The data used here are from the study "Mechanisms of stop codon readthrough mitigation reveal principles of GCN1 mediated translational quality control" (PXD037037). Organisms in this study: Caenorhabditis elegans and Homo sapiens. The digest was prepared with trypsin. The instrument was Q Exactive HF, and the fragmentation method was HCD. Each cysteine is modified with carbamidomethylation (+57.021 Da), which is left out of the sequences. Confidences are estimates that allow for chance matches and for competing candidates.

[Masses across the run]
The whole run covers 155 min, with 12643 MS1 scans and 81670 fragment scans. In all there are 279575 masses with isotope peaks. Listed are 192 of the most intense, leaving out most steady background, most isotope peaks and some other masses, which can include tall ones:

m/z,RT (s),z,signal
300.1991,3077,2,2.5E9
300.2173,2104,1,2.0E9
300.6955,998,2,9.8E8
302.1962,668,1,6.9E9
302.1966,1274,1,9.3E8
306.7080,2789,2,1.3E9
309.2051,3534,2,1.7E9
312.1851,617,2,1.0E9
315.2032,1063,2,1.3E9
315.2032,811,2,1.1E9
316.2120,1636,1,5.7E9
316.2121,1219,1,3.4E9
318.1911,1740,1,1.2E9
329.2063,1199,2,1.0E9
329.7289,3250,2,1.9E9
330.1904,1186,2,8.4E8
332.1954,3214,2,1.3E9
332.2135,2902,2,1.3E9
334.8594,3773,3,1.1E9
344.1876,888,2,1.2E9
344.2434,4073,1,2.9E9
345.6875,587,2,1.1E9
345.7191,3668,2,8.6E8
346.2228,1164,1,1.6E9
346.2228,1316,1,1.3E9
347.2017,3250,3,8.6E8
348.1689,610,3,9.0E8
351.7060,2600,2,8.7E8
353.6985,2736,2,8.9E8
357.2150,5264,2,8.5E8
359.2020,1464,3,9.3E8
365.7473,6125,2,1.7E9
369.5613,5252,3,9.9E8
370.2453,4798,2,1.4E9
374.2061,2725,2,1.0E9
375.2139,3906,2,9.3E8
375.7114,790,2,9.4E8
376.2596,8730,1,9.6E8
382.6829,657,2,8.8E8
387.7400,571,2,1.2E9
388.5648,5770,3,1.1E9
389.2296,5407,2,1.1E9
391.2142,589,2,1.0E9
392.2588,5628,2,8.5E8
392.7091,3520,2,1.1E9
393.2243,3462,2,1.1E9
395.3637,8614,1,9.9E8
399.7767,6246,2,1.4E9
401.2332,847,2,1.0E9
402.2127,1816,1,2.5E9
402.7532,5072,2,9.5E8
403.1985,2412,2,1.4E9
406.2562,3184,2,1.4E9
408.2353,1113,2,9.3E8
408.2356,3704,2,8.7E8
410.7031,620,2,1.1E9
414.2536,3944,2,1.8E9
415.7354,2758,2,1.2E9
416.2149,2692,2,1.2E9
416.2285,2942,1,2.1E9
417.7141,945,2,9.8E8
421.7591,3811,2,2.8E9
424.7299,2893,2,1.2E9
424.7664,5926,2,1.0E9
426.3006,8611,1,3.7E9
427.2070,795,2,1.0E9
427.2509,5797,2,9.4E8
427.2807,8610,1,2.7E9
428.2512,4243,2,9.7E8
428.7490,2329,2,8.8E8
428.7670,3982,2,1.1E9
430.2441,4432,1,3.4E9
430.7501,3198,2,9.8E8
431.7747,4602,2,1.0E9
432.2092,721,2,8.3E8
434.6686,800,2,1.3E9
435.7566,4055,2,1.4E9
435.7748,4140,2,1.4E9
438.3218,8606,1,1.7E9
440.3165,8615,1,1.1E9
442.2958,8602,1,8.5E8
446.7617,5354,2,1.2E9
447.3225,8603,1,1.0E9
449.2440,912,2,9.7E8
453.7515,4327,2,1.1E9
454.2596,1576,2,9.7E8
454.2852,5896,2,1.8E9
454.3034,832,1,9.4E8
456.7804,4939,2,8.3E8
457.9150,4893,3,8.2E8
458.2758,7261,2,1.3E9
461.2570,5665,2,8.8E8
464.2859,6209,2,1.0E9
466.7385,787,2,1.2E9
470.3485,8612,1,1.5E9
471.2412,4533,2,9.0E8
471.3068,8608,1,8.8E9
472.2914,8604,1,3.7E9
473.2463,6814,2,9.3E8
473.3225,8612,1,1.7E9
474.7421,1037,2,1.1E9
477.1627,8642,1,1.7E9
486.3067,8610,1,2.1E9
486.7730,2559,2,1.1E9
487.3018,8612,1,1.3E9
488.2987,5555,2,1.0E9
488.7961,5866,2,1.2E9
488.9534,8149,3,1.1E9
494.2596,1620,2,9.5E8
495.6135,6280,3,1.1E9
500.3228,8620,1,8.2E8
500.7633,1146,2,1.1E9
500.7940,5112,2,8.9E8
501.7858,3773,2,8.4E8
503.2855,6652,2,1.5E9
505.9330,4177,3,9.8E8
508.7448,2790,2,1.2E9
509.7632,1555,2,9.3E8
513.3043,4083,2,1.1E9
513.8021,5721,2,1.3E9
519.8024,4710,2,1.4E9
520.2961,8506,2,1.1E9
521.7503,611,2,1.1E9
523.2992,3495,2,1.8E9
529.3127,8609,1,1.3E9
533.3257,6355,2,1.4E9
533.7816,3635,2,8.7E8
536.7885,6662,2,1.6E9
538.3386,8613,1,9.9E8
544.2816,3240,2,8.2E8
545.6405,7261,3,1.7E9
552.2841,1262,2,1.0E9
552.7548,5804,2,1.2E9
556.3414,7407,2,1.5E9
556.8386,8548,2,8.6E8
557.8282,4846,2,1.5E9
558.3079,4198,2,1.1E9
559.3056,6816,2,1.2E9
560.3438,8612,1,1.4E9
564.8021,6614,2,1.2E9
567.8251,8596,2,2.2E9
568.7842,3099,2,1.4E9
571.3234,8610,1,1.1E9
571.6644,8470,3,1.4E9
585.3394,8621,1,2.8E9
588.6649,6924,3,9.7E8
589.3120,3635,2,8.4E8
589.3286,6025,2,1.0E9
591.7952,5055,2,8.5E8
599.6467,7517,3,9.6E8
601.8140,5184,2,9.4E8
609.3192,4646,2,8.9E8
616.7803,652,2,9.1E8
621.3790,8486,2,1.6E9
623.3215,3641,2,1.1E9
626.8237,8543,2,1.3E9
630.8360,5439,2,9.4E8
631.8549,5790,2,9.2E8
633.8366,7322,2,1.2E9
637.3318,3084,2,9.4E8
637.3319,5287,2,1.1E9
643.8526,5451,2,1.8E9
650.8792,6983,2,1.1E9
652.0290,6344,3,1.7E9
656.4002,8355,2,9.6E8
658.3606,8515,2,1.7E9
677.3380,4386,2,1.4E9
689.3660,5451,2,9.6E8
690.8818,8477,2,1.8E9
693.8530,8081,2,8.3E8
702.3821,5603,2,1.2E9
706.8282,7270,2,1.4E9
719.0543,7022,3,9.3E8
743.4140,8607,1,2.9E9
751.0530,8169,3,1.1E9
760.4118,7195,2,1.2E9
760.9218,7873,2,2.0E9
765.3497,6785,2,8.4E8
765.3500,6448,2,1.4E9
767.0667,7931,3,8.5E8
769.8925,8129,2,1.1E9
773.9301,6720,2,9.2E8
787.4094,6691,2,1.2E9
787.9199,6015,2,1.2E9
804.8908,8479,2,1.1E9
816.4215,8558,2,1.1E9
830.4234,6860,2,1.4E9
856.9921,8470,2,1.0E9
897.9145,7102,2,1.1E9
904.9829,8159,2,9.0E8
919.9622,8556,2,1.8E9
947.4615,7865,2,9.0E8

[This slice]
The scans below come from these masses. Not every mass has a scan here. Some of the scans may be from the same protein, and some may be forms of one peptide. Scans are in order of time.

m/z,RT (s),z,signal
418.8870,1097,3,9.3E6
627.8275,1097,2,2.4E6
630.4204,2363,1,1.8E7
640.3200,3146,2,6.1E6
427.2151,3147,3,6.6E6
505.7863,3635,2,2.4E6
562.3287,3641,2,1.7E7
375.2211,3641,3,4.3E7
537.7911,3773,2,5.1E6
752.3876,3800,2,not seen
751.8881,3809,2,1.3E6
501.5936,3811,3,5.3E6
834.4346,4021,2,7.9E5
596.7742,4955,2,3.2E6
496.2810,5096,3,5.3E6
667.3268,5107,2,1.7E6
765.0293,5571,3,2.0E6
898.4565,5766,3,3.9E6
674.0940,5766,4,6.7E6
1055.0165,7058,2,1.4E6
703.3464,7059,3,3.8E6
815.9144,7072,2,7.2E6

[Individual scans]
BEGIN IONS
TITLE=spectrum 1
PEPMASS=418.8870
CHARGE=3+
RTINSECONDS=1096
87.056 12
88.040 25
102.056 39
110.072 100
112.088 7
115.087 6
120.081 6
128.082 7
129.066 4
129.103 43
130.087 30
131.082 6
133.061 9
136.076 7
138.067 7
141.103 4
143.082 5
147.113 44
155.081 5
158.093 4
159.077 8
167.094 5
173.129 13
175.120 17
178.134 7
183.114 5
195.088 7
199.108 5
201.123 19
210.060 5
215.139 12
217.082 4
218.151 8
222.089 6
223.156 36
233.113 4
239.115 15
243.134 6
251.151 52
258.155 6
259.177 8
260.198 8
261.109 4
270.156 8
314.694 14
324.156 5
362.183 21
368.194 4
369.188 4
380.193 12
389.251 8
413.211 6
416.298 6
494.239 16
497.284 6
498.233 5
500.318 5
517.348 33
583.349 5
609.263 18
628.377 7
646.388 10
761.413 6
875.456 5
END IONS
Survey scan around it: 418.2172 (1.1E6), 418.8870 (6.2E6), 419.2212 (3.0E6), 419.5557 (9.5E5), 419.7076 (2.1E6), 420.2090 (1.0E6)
Likeliest peptide: HLENDETRLK (0.99)
Fragment assignments: immonium N at 87.056; immonium D at 88.040; immonium E at 102.056; immonium H at 110.072; immonium R-NH3 at 112.088; y1-H2O+ at 129.103; y1-NH3+ at 130.087; y1+ at 147.113; internal LE-CO at 215.139; a2+ at 223.156; internal LE at 243.134; b2+ at 251.151; internal TR at 258.155; y4++ at 259.177; y2+ at 260.198; y5-H2O++ at 314.694; b3-H2O+ at 362.183; b3+ at 380.193; p-NH3+++ at 413.211; y3+ at 416.298; b4+ at 494.239; b8++ at 498.233; y4-NH3+ at 500.318; y4+ at 517.348; b5+ at 609.263; y5-H2O+ at 628.377; y5+ at 646.388; y6+ at 761.413; y7+ at 875.456

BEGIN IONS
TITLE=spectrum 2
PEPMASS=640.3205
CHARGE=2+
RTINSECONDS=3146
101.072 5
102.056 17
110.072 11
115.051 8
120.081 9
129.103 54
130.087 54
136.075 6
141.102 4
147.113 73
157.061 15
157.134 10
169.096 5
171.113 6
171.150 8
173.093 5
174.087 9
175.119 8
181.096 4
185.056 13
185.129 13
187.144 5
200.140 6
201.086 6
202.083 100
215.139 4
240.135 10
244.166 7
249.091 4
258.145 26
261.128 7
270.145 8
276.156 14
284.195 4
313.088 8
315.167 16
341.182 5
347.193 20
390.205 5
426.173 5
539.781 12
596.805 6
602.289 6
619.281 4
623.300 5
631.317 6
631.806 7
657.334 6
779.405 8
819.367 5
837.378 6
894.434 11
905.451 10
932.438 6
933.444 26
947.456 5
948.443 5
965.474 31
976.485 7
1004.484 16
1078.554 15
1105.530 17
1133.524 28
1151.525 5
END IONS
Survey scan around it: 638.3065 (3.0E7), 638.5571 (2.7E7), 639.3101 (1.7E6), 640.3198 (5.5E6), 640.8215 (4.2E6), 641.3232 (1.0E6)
Likeliest peptide: SNLADRFEAEK (0.99)
Fragment assignments: immonium E at 102.056; immonium F at 120.081; y1-H2O+ at 129.103; y1-NH3+ at 130.087; y1+ at 147.113; internal LA-CO at 157.134; internal EA-CO at 173.093; a2+ at 174.087; b2-NH3+ at 185.056; internal LA at 185.129; internal EA at 201.086; b2+ at 202.083; y2-H2O+ at 258.145; y2+ at 276.156; b3+ at 315.167; y3+ at 347.193; y6++ at 390.205; y9++ at 539.781; y10++ at 596.805; y5+ at 623.300; p-H2O++ at 631.317; p-NH3++ at 631.806; b6+ at 657.334; y6+ at 779.405; y7+ at 894.434; a8+ at 905.451; b8+ at 933.444; y8-H2O+ at 947.456; y8-NH3+ at 948.443; y8+ at 965.474; a9+ at 976.485; b9+ at 1004.484; y9+ at 1078.554; a10+ at 1105.530; b10+ at 1133.524

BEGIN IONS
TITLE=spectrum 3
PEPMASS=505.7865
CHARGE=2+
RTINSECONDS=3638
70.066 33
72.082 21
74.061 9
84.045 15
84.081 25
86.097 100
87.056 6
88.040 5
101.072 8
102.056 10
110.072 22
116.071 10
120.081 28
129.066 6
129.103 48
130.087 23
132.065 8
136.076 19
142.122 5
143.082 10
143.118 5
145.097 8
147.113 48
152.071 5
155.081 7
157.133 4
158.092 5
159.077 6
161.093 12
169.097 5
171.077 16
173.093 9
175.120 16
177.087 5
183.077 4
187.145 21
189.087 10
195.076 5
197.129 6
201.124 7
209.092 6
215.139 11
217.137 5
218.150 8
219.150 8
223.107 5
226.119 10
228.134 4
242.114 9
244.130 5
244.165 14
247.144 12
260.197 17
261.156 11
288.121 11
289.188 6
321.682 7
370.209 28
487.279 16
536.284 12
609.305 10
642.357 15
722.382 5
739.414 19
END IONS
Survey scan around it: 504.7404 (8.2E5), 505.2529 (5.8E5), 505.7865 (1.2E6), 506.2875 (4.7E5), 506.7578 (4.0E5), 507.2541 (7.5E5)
Likeliest peptide: LTLDHAVNK (0.25)
Fragment assignments: immonium V at 72.082; immonium T at 74.061; immonium K-NH3 at 84.081; immonium L/I at 86.097; immonium N at 87.056; immonium D at 88.040; immonium H at 110.072; y1-H2O+ at 129.103; y1-NH3+ at 130.087; y1+ at 147.113; a2+ at 187.145; b2-H2O+ at 197.129; b2+ at 215.139; y2-NH3+ at 244.130; y2+ at 261.156

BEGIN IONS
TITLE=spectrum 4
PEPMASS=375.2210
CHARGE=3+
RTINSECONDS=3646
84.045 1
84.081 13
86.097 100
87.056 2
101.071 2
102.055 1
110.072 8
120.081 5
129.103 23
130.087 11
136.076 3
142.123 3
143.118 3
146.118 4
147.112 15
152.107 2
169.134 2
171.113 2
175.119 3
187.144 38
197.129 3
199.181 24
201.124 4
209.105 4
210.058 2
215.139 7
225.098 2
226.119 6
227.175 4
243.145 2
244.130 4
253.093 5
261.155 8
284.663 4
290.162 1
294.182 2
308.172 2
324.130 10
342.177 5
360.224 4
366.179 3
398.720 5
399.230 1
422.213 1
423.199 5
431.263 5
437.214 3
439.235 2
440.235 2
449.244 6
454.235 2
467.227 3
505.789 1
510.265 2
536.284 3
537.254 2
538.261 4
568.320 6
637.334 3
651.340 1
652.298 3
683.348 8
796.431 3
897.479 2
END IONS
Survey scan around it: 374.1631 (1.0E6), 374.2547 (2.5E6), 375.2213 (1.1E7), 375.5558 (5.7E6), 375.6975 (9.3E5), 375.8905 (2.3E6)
Likeliest peptide: LLTLDHAVNK (0.99)
Fragment assignments: immonium K-NH3 at 84.081; immonium L/I at 86.097; immonium N at 87.056; immonium H at 110.072; y1-H2O+ at 129.103; y1-NH3+ at 130.087; internal AV-CO at 143.118; y1+ at 147.112; internal AV at 171.113; internal LT-CO at 187.144; internal LT-H2O at 197.129; a2+ at 199.181; internal HA at 209.105; internal LT at 215.139; internal DH-CO at 225.098; b2+ at 227.175; y2-H2O+ at 243.145; y2-NH3+ at 244.130; internal DH at 253.093; y2+ at 261.155; y5++ at 284.663; internal HAV at 308.172; internal DHA at 324.130; y6++ at 342.177; y3+ at 360.224; internal LDH at 366.179; y7++ at 398.720; internal HAVN at 422.213; internal DHAV at 423.199; y4+ at 431.263; internal LDHA at 437.214; y8-H2O++ at 440.235; y8++ at 449.244; internal TLDH at 467.227; y9++ at 505.789; y5+ at 568.320; y6+ at 683.348; y7+ at 796.431; y8+ at 897.479

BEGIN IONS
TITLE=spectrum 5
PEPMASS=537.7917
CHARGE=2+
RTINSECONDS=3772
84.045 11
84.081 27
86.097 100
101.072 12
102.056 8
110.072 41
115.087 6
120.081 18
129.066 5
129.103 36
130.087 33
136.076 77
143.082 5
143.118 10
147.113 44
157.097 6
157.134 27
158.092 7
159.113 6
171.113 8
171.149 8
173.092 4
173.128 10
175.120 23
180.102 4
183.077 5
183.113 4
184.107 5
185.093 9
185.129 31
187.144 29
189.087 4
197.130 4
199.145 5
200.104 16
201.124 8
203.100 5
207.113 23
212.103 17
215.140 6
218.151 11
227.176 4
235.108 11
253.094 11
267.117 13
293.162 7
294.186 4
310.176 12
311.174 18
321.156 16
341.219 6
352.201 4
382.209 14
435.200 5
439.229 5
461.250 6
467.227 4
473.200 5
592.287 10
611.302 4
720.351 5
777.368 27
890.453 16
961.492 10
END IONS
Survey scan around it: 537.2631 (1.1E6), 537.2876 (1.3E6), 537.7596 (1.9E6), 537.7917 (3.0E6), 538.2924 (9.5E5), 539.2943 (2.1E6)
Likeliest peptide: IALGQMNTAR (0.99)
Fragment assignments: immonium Q-NH3 at 84.045; immonium L/I at 86.097; immonium Q at 101.072; a2+ at 157.134; y1-NH3+ at 158.092; y1+ at 175.120; b2+ at 185.129; y4+ at 461.250; y5+ at 592.287; y6+ at 720.351; y7+ at 777.368; y8+ at 890.453; y9+ at 961.492

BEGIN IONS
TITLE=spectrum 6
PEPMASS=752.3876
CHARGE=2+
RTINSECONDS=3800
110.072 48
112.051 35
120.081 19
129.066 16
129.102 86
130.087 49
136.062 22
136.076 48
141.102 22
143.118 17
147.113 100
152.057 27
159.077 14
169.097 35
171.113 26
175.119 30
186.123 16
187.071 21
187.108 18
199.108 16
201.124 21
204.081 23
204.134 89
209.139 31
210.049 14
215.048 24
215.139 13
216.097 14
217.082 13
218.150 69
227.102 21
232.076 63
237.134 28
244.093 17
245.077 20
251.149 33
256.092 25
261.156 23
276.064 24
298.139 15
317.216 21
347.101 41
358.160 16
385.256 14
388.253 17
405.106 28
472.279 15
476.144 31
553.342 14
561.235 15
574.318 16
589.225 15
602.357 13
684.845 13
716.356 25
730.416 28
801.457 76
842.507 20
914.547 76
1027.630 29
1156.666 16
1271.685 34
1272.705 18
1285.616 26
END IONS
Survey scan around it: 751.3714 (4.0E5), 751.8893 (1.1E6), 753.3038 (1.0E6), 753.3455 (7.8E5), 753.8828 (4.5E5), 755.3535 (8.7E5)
Likeliest peptide: ACDELLAQRVEAK via the M+1 peak (0.99)
Fragment assignments: y1-H2O+ at 129.102; y1-NH3+ at 130.087; y1+ at 147.113; y2-NH3+ at 201.124; a2+ at 204.081; y2+ at 218.150; b2+ at 232.076; b3+ at 347.101; internal DEL at 358.160; internal CDE at 405.106; b4+ at 476.144; a5+ at 561.235; b5+ at 589.225; y5+ at 602.357; y12++ at 716.356; y6+ at 730.416; y7+ at 801.457; y8+ at 914.547; y9+ at 1027.630; y10+ at 1156.666; y11+ at 1271.685; b11+ at 1285.616

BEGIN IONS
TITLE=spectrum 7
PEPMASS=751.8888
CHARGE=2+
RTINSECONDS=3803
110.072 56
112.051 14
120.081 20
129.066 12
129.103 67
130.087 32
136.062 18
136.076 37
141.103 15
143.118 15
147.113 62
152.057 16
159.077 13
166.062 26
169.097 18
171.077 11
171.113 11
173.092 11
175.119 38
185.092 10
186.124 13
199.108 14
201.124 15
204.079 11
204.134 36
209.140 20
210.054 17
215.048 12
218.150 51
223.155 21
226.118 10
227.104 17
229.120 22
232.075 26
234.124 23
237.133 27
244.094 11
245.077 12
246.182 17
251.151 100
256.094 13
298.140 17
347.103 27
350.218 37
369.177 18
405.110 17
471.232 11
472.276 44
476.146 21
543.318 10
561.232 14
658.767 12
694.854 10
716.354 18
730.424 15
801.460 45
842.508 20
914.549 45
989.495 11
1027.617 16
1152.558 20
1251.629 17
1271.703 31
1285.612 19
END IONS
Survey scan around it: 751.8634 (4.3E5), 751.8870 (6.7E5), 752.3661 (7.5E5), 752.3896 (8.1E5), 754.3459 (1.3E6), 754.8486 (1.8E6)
Likeliest peptide: ACDELLAQRVEAK (0.99)
Fragment assignments: y1-H2O+ at 129.103; y1-NH3+ at 130.087; y1+ at 147.113; y2-NH3+ at 201.124; a2+ at 204.079; y2+ at 218.150; b2+ at 232.075; b3+ at 347.103; internal CDE at 405.110; b4+ at 476.146; y6+ at 730.424; y7+ at 801.460; y8+ at 914.549; y9+ at 1027.617; y11+ at 1271.703; b11+ at 1285.612

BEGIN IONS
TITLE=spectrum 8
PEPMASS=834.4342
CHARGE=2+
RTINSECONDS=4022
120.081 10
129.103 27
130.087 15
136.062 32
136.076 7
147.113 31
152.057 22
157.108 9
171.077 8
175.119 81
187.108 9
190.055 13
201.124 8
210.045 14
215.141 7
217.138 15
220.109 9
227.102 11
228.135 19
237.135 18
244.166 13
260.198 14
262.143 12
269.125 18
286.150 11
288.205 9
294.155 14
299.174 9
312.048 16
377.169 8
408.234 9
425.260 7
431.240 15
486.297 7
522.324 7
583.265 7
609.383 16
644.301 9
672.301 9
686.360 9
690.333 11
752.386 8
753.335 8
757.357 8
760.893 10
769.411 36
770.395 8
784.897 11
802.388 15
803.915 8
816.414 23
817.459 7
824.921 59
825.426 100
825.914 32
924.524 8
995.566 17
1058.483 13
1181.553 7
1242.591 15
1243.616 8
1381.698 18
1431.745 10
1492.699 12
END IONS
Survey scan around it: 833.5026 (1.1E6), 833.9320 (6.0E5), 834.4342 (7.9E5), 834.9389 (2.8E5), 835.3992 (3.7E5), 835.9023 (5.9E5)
Likeliest peptide: ERQEEAVSEAIHLR via the M+1 peak (0.99)
Fragment assignments: y1-H2O+ at 157.108; y1+ at 175.119; internal VS at 187.108; b2-NH3+ at 269.125; b2+ at 286.150; y2+ at 288.205; y3-NH3+ at 408.234; y3+ at 425.260; y5+ at 609.383; a5+ at 644.301; b5+ at 672.301; b12++ at 690.333; y13-NH3++ at 760.893; y13++ at 769.411; p-H2O++ at 824.921; p-NH3++ at 825.426; y8+ at 924.524; y9+ at 995.566; b9+ at 1058.483; b11+ at 1242.591; y12+ at 1381.698

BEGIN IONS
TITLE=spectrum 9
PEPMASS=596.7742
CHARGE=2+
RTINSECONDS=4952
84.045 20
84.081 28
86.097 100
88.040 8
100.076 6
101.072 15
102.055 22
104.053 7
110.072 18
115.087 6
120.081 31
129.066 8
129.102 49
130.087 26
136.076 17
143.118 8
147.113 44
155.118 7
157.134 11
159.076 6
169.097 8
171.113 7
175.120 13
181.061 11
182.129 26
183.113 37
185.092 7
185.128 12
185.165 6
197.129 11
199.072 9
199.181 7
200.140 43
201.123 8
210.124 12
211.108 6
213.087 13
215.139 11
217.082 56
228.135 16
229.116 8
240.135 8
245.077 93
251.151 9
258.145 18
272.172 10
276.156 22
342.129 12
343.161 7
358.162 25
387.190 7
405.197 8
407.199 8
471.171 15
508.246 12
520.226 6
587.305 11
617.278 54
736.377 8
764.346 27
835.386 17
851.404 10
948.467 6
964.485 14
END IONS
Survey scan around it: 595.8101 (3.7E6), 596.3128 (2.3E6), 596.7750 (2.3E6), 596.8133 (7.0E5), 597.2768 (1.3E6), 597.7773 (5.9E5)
Likeliest peptide: DELAFPDEEK (0.99)
Fragment assignments: immonium E-H2O at 84.045; immonium K-NH3 at 84.081; immonium L/I at 86.097; a1+ at 88.040; immonium E at 102.055; immonium F at 120.081; y1-H2O+ at 129.102; y1-NH3+ at 130.087; y1+ at 147.113; internal LA-CO at 157.134; internal PD-CO at 185.092; internal LA at 185.128; internal PD at 213.087; a2+ at 217.082; b2+ at 245.077; y2-H2O+ at 258.145; y2+ at 276.156; internal PDE at 342.129; b3+ at 358.162; y3-H2O+ at 387.190; y3+ at 405.197; internal PDEE at 471.171; y4+ at 520.226; y5+ at 617.278; y6+ at 764.346; y7+ at 835.386; y8+ at 948.467

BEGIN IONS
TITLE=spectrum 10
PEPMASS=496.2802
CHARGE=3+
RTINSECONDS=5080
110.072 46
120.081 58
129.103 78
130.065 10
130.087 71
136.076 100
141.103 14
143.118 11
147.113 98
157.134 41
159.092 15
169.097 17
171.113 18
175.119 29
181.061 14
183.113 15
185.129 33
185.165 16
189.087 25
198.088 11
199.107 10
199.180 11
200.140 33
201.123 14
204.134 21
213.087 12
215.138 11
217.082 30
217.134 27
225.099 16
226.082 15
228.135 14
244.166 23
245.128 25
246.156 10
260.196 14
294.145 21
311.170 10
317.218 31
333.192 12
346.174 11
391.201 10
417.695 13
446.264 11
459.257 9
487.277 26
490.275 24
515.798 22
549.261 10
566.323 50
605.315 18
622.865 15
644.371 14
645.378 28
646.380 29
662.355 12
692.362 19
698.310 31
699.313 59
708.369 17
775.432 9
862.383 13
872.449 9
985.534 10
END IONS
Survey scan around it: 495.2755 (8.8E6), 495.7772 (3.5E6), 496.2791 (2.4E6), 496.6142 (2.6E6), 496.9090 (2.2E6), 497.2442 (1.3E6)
Likeliest peptide: QNITLRDTVEGLK (0.99)
Fragment assignments: y1-H2O+ at 129.103; y1-NH3+ at 130.087; y1+ at 147.113; b2-H2O+ at 225.099; b2-NH3+ at 226.082; y2+ at 260.196; y3+ at 317.218; y4+ at 446.264; y8++ at 459.257; p-H2O+++ at 490.275; y9++ at 515.798; y10++ at 566.323; b11-H2O++ at 605.315; y11++ at 622.865; y6+ at 646.380; b12-NH3++ at 662.355

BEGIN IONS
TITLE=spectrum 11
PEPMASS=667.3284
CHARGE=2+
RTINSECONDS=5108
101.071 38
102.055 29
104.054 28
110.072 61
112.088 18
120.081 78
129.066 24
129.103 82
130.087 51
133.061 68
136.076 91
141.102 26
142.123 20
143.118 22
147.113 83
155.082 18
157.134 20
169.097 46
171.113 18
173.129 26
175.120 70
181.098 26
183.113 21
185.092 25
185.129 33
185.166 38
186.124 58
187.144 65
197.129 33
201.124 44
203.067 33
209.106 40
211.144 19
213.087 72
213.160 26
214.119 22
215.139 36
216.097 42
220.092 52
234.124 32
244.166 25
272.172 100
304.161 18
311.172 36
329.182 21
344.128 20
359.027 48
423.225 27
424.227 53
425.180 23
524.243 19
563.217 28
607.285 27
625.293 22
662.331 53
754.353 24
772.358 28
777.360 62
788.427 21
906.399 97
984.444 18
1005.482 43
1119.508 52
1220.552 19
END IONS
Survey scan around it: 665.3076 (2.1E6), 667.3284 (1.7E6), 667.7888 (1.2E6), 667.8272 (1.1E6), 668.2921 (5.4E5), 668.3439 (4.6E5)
Likeliest peptide: ITNVEDCVLN(deam)R (0.98)
Fragment assignments: immonium E at 102.055; immonium R-NH3 at 112.088; y1+ at 175.120; a2+ at 187.144; b2-H2O+ at 197.129; b2+ at 215.139; b3-H2O+ at 311.172; b3+ at 329.182; y5+ at 662.331; y6+ at 777.360; y7+ at 906.399; y8+ at 1005.482; y9+ at 1119.508; y10+ at 1220.552

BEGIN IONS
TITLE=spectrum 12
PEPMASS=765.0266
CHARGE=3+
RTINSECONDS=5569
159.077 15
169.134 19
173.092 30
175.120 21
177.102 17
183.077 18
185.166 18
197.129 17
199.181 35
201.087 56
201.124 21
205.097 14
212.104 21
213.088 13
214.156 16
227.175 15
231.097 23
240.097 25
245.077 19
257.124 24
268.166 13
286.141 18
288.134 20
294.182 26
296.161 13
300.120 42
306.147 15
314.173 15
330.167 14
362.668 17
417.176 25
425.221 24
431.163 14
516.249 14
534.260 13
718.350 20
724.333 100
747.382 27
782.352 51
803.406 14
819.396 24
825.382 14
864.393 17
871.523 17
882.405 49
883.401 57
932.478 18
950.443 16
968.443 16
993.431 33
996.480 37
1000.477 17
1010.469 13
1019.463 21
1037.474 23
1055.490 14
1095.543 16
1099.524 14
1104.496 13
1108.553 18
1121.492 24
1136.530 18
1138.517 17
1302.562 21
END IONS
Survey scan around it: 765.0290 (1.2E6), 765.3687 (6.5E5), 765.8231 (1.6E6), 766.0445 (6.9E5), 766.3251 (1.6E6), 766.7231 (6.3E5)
Likeliest peptide: EAILEHQM(ox)SVQQGTPSDMFK via the M+1 peak (0.85) or EAILEH(ox)QMSVQQGTPSDMFK via the M+1 peak (0.15)
Same sequence; the site is what is uncertain.
Fragment assignments, assuming the first: a2+ at 173.092; b2-H2O+ at 183.077; b2+ at 201.087; internal TPS at 286.141; y2+ at 294.182; b3-H2O+ at 296.161; internal PSD at 300.120; b3+ at 314.173; y6++ at 362.668; y3+ at 425.221; internal PSDM at 431.163; y6+ at 724.333; b7-H2O+ at 803.406; y7+ at 825.382; y8-H2O+ at 864.393; y8+ at 882.405; y8+ M+1 at 883.401; b8-H2O+ at 950.443; b8+ at 968.443; y9-NH3+ at 993.431; y9+ at 1010.469; b9-H2O+ at 1037.474; b9+ at 1055.490; y10-NH3+ at 1121.492; b10-H2O+ at 1136.530; y10+ at 1138.517

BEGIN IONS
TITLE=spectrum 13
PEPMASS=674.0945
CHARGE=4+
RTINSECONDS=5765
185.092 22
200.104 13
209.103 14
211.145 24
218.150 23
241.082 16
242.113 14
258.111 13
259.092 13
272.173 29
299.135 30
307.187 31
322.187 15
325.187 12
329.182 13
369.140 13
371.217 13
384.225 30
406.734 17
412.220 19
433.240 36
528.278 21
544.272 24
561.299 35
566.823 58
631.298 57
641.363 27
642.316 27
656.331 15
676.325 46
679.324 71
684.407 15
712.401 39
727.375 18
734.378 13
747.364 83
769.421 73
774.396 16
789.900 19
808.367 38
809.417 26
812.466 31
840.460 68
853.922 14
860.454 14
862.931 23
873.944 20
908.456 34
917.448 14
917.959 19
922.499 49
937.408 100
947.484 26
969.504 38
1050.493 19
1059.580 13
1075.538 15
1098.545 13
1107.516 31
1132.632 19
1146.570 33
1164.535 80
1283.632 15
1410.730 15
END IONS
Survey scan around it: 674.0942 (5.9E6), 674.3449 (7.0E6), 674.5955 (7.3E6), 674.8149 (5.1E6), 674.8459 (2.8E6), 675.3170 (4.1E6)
Likeliest peptide: LERELAGAEEQALHAQSIADQSQAK (0.99)
Fragment assignments: internal QA at 200.104; internal HA at 209.103; y2+ at 218.150; internal EE-H2O at 241.082; internal EQ at 258.111; internal EE at 259.092; internal ALH at 322.187; y3-NH3+ at 329.182; b8-NH3++ at 412.220; y4+ at 433.240; b4+ at 528.278; y5-NH3+ at 544.272; y5+ at 561.299; b5+ at 641.363; y12++ at 642.316; y6+ at 676.325; a6+ at 684.407; b6+ at 712.401; y14++ at 734.378; y7+ at 747.364; b7+ at 769.421; b14++ at 774.396; y15-NH3++ at 789.900; a8+ at 812.466; b8+ at 840.460; y16-H2O++ at 853.922; y8+ at 860.454; y16++ at 862.931; b16++ at 873.944; b17-H2O++ at 908.456; b17++ at 917.448; y9+ at 947.484; b9+ at 969.504; y10+ at 1075.538; b10+ at 1098.545; y11+ at 1146.570; y12+ at 1283.632; b13+ at 1410.730

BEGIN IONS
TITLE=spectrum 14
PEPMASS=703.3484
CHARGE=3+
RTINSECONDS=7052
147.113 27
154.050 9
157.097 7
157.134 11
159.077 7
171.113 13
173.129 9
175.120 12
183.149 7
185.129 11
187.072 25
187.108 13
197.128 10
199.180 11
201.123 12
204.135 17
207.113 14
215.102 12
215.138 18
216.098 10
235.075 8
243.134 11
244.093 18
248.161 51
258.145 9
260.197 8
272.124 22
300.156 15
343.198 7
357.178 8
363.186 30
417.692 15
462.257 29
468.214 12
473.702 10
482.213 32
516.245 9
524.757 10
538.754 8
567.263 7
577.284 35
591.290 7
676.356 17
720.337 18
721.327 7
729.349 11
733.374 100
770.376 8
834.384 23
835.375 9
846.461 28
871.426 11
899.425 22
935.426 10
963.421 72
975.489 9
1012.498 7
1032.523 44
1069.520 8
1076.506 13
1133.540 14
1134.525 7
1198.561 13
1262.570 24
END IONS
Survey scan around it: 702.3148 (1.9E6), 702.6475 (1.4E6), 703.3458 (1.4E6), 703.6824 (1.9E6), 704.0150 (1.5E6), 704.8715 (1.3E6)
Likeliest peptide: SM(ox)SRLENELGELGVDVDTK (0.99)
Fragment assignments: y1+ at 147.113; internal GV at 157.097; internal GE-CO at 159.077; internal LG at 171.113; internal GE at 187.072; internal VD-CO at 187.108; internal VD at 215.102; internal LE-CO at 215.138; internal EN-CO at 216.098; b2+ at 235.075; internal LE at 243.134; internal EN at 244.093; y2+ at 248.161; internal GVD at 272.124; internal ELG at 300.156; internal LEN at 357.178; y3+ at 363.186; b7++ at 417.692; y4+ at 462.257; b8-NH3++ at 473.702; b8++ at 482.213; b9++ at 538.754; b10++ at 567.263; y5+ at 577.284; b5+ at 591.290; y6+ at 676.356; b6+ at 720.337; y7+ at 733.374; b7-CH4SO+ at 770.376; b7+ at 834.384; y8+ at 846.461; b8-CH4SO+ at 899.425; a8+ at 935.426; b8+ at 963.421; y9+ at 975.489; y10+ at 1032.523; b9+ at 1076.506; b10+ at 1133.540; b11+ at 1262.570

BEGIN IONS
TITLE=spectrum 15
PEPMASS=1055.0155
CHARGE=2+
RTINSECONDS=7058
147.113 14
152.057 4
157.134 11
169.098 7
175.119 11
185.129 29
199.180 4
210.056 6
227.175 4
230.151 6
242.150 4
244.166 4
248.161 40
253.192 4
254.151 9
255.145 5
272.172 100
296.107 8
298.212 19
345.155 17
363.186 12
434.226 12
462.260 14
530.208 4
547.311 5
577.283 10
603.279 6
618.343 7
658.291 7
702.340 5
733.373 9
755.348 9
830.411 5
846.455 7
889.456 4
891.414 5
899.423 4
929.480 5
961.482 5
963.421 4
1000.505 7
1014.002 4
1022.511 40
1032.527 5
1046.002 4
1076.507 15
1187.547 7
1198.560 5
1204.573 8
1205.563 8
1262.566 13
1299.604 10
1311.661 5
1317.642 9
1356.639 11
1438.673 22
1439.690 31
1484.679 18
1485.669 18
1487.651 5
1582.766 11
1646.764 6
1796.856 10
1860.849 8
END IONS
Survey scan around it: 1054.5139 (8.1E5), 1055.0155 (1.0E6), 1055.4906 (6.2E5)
Likeliest peptide: SM(ox)SRLENELGELGVDVDTK via the M+1 peak (0.99)
Fragment assignments: y1+ at 147.113; y2-H2O+ at 230.151; y2+ at 248.161; y3+ at 363.186; y4+ at 462.260; y5+ at 577.283; y7+ at 733.373; y8+ at 846.455; b8-CH4SO+ at 899.423; b8+ at 963.421; p-CH4SO++ at 1022.511; y10+ at 1032.527; p-NH3++ at 1046.002; b9+ at 1076.507; b11+ at 1262.566; b12-CH4SO+ at 1311.661; b15-CH4SO+ at 1582.766; b15+ at 1646.764; b17-CH4SO+ at 1796.856; b17+ at 1860.849

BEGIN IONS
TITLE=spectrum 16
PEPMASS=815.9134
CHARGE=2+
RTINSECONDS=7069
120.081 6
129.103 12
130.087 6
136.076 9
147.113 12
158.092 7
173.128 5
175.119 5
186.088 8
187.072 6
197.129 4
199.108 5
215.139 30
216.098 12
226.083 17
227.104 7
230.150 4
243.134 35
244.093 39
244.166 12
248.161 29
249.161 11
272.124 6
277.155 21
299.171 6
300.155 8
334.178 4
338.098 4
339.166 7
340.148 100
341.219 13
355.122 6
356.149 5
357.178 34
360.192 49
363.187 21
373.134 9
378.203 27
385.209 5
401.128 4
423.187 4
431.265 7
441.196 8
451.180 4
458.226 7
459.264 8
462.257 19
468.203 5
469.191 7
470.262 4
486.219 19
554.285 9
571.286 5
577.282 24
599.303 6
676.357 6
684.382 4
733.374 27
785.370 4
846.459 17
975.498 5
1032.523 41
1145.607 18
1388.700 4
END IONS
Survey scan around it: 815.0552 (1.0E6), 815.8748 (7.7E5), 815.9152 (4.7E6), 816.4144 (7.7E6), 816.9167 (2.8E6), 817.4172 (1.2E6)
Compared with scan 14, the neutral mass is about 477.21 Da lighter. Recurring here: that scan's y3+, y4+, y5+, y6+, y7+, y8+, y9+ and y10+. Shifted by that mass: that scan's b7+ to 357.178 (b3+ here), b8+ to 486.219 (b4+ here), b9+ to 599.303 (b5+ here), b11+ to 785.370 (b7+ here).
Likeliest peptide: LENELGELGVDVDTK (0.99)
Fragment assignments: y1-H2O+ at 129.103; y1-NH3+ at 130.087; y1+ at 147.113; internal GE at 187.072; a2+ at 215.139; internal EN-CO at 216.098; internal EN-H2O at 226.083; y2-H2O+ at 230.150; b2+ at 243.134; internal EN at 244.093; y2+ at 248.161; internal GVD at 272.124; internal ELG at 300.155; b3-H2O+ at 339.166; b3-NH3+ at 340.148; b3+ at 357.178; y3+ at 363.187; internal ENE at 373.134; internal LGVD at 385.209; a4+ at 458.226; y4+ at 462.257; b4-NH3+ at 469.191; b4+ at 486.219; y5+ at 577.282; b5+ at 599.303; y6+ at 676.357; y7+ at 733.374; b7+ at 785.370; y8+ at 846.459; y9+ at 975.498; y10+ at 1032.523; y11+ at 1145.607; y13+ at 1388.700

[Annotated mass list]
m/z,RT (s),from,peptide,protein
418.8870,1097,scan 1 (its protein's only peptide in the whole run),HLENDETRLK,T24H10.1 (rests on one peptide)
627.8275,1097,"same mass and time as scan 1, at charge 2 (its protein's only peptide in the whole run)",HLENDETRLK,T24H10.1 (rests on one peptide)
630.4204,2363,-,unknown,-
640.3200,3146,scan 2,SNLADRFEAEK,lmn-1
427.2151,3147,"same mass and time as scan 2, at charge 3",SNLADRFEAEK,lmn-1
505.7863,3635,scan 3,LTLDHAVNK (only a guess),"nog-1, if the peptide is right"
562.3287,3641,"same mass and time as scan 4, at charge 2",LLTLDHAVNK,nog-1
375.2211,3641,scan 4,LLTLDHAVNK,nog-1
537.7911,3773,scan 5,IALGQMNTAR,nog-1
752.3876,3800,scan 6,ACDELLAQRVEAK via the M+1 peak,nog-1
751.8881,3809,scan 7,ACDELLAQRVEAK,nog-1
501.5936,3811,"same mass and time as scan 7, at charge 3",ACDELLAQRVEAK,nog-1
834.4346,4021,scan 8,ERQEEAVSEAIHLR via the M+1 peak,lmn-1
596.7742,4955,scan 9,DELAFPDEEK,nog-1
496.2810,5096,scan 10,QNITLRDTVEGLK,lmn-1
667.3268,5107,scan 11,ITNVEDCVLN(deam)R,nog-1
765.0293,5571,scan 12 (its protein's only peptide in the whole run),EAILEHQM(ox)SVQQGTPSDMFK via the M+1 peak (site uncertain),T24H10.1 (rests on one peptide)
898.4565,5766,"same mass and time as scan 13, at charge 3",LERELAGAEEQALHAQSIADQSQAK,lmn-1
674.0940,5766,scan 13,LERELAGAEEQALHAQSIADQSQAK,lmn-1
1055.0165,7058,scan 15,SM(ox)SRLENELGELGVDVDTK via the M+1 peak,nog-1
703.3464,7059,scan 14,SM(ox)SRLENELGELGVDVDTK,nog-1
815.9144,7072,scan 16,LENELGELGVDVDTK,nog-1

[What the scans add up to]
- Scans 1 and 12: 2 peptides of Putative transcription elongation factor S-II (T24H10.1, P52652). These scans cover residues 142-151 and 250-269 of its 308 residues.
- Scans 2, 8, 10 and 13: 4 peptides of Lamin-1 (lmn-1, Q21443). These scans cover residues 89-99, 137-161, 182-194 and 290-303 of its 566 residues.
- Scans 4, 5, 6, 7, 9, 11, 14, 15 and 16: 7 peptides of Nucleolar GTP-binding protein 1 (nog-1, O44411). These scans cover residues 95-104, 336-348, 354-364, 542-551, 570-588 and 623-632 of its 681 residues. Scan 3 may belong here too.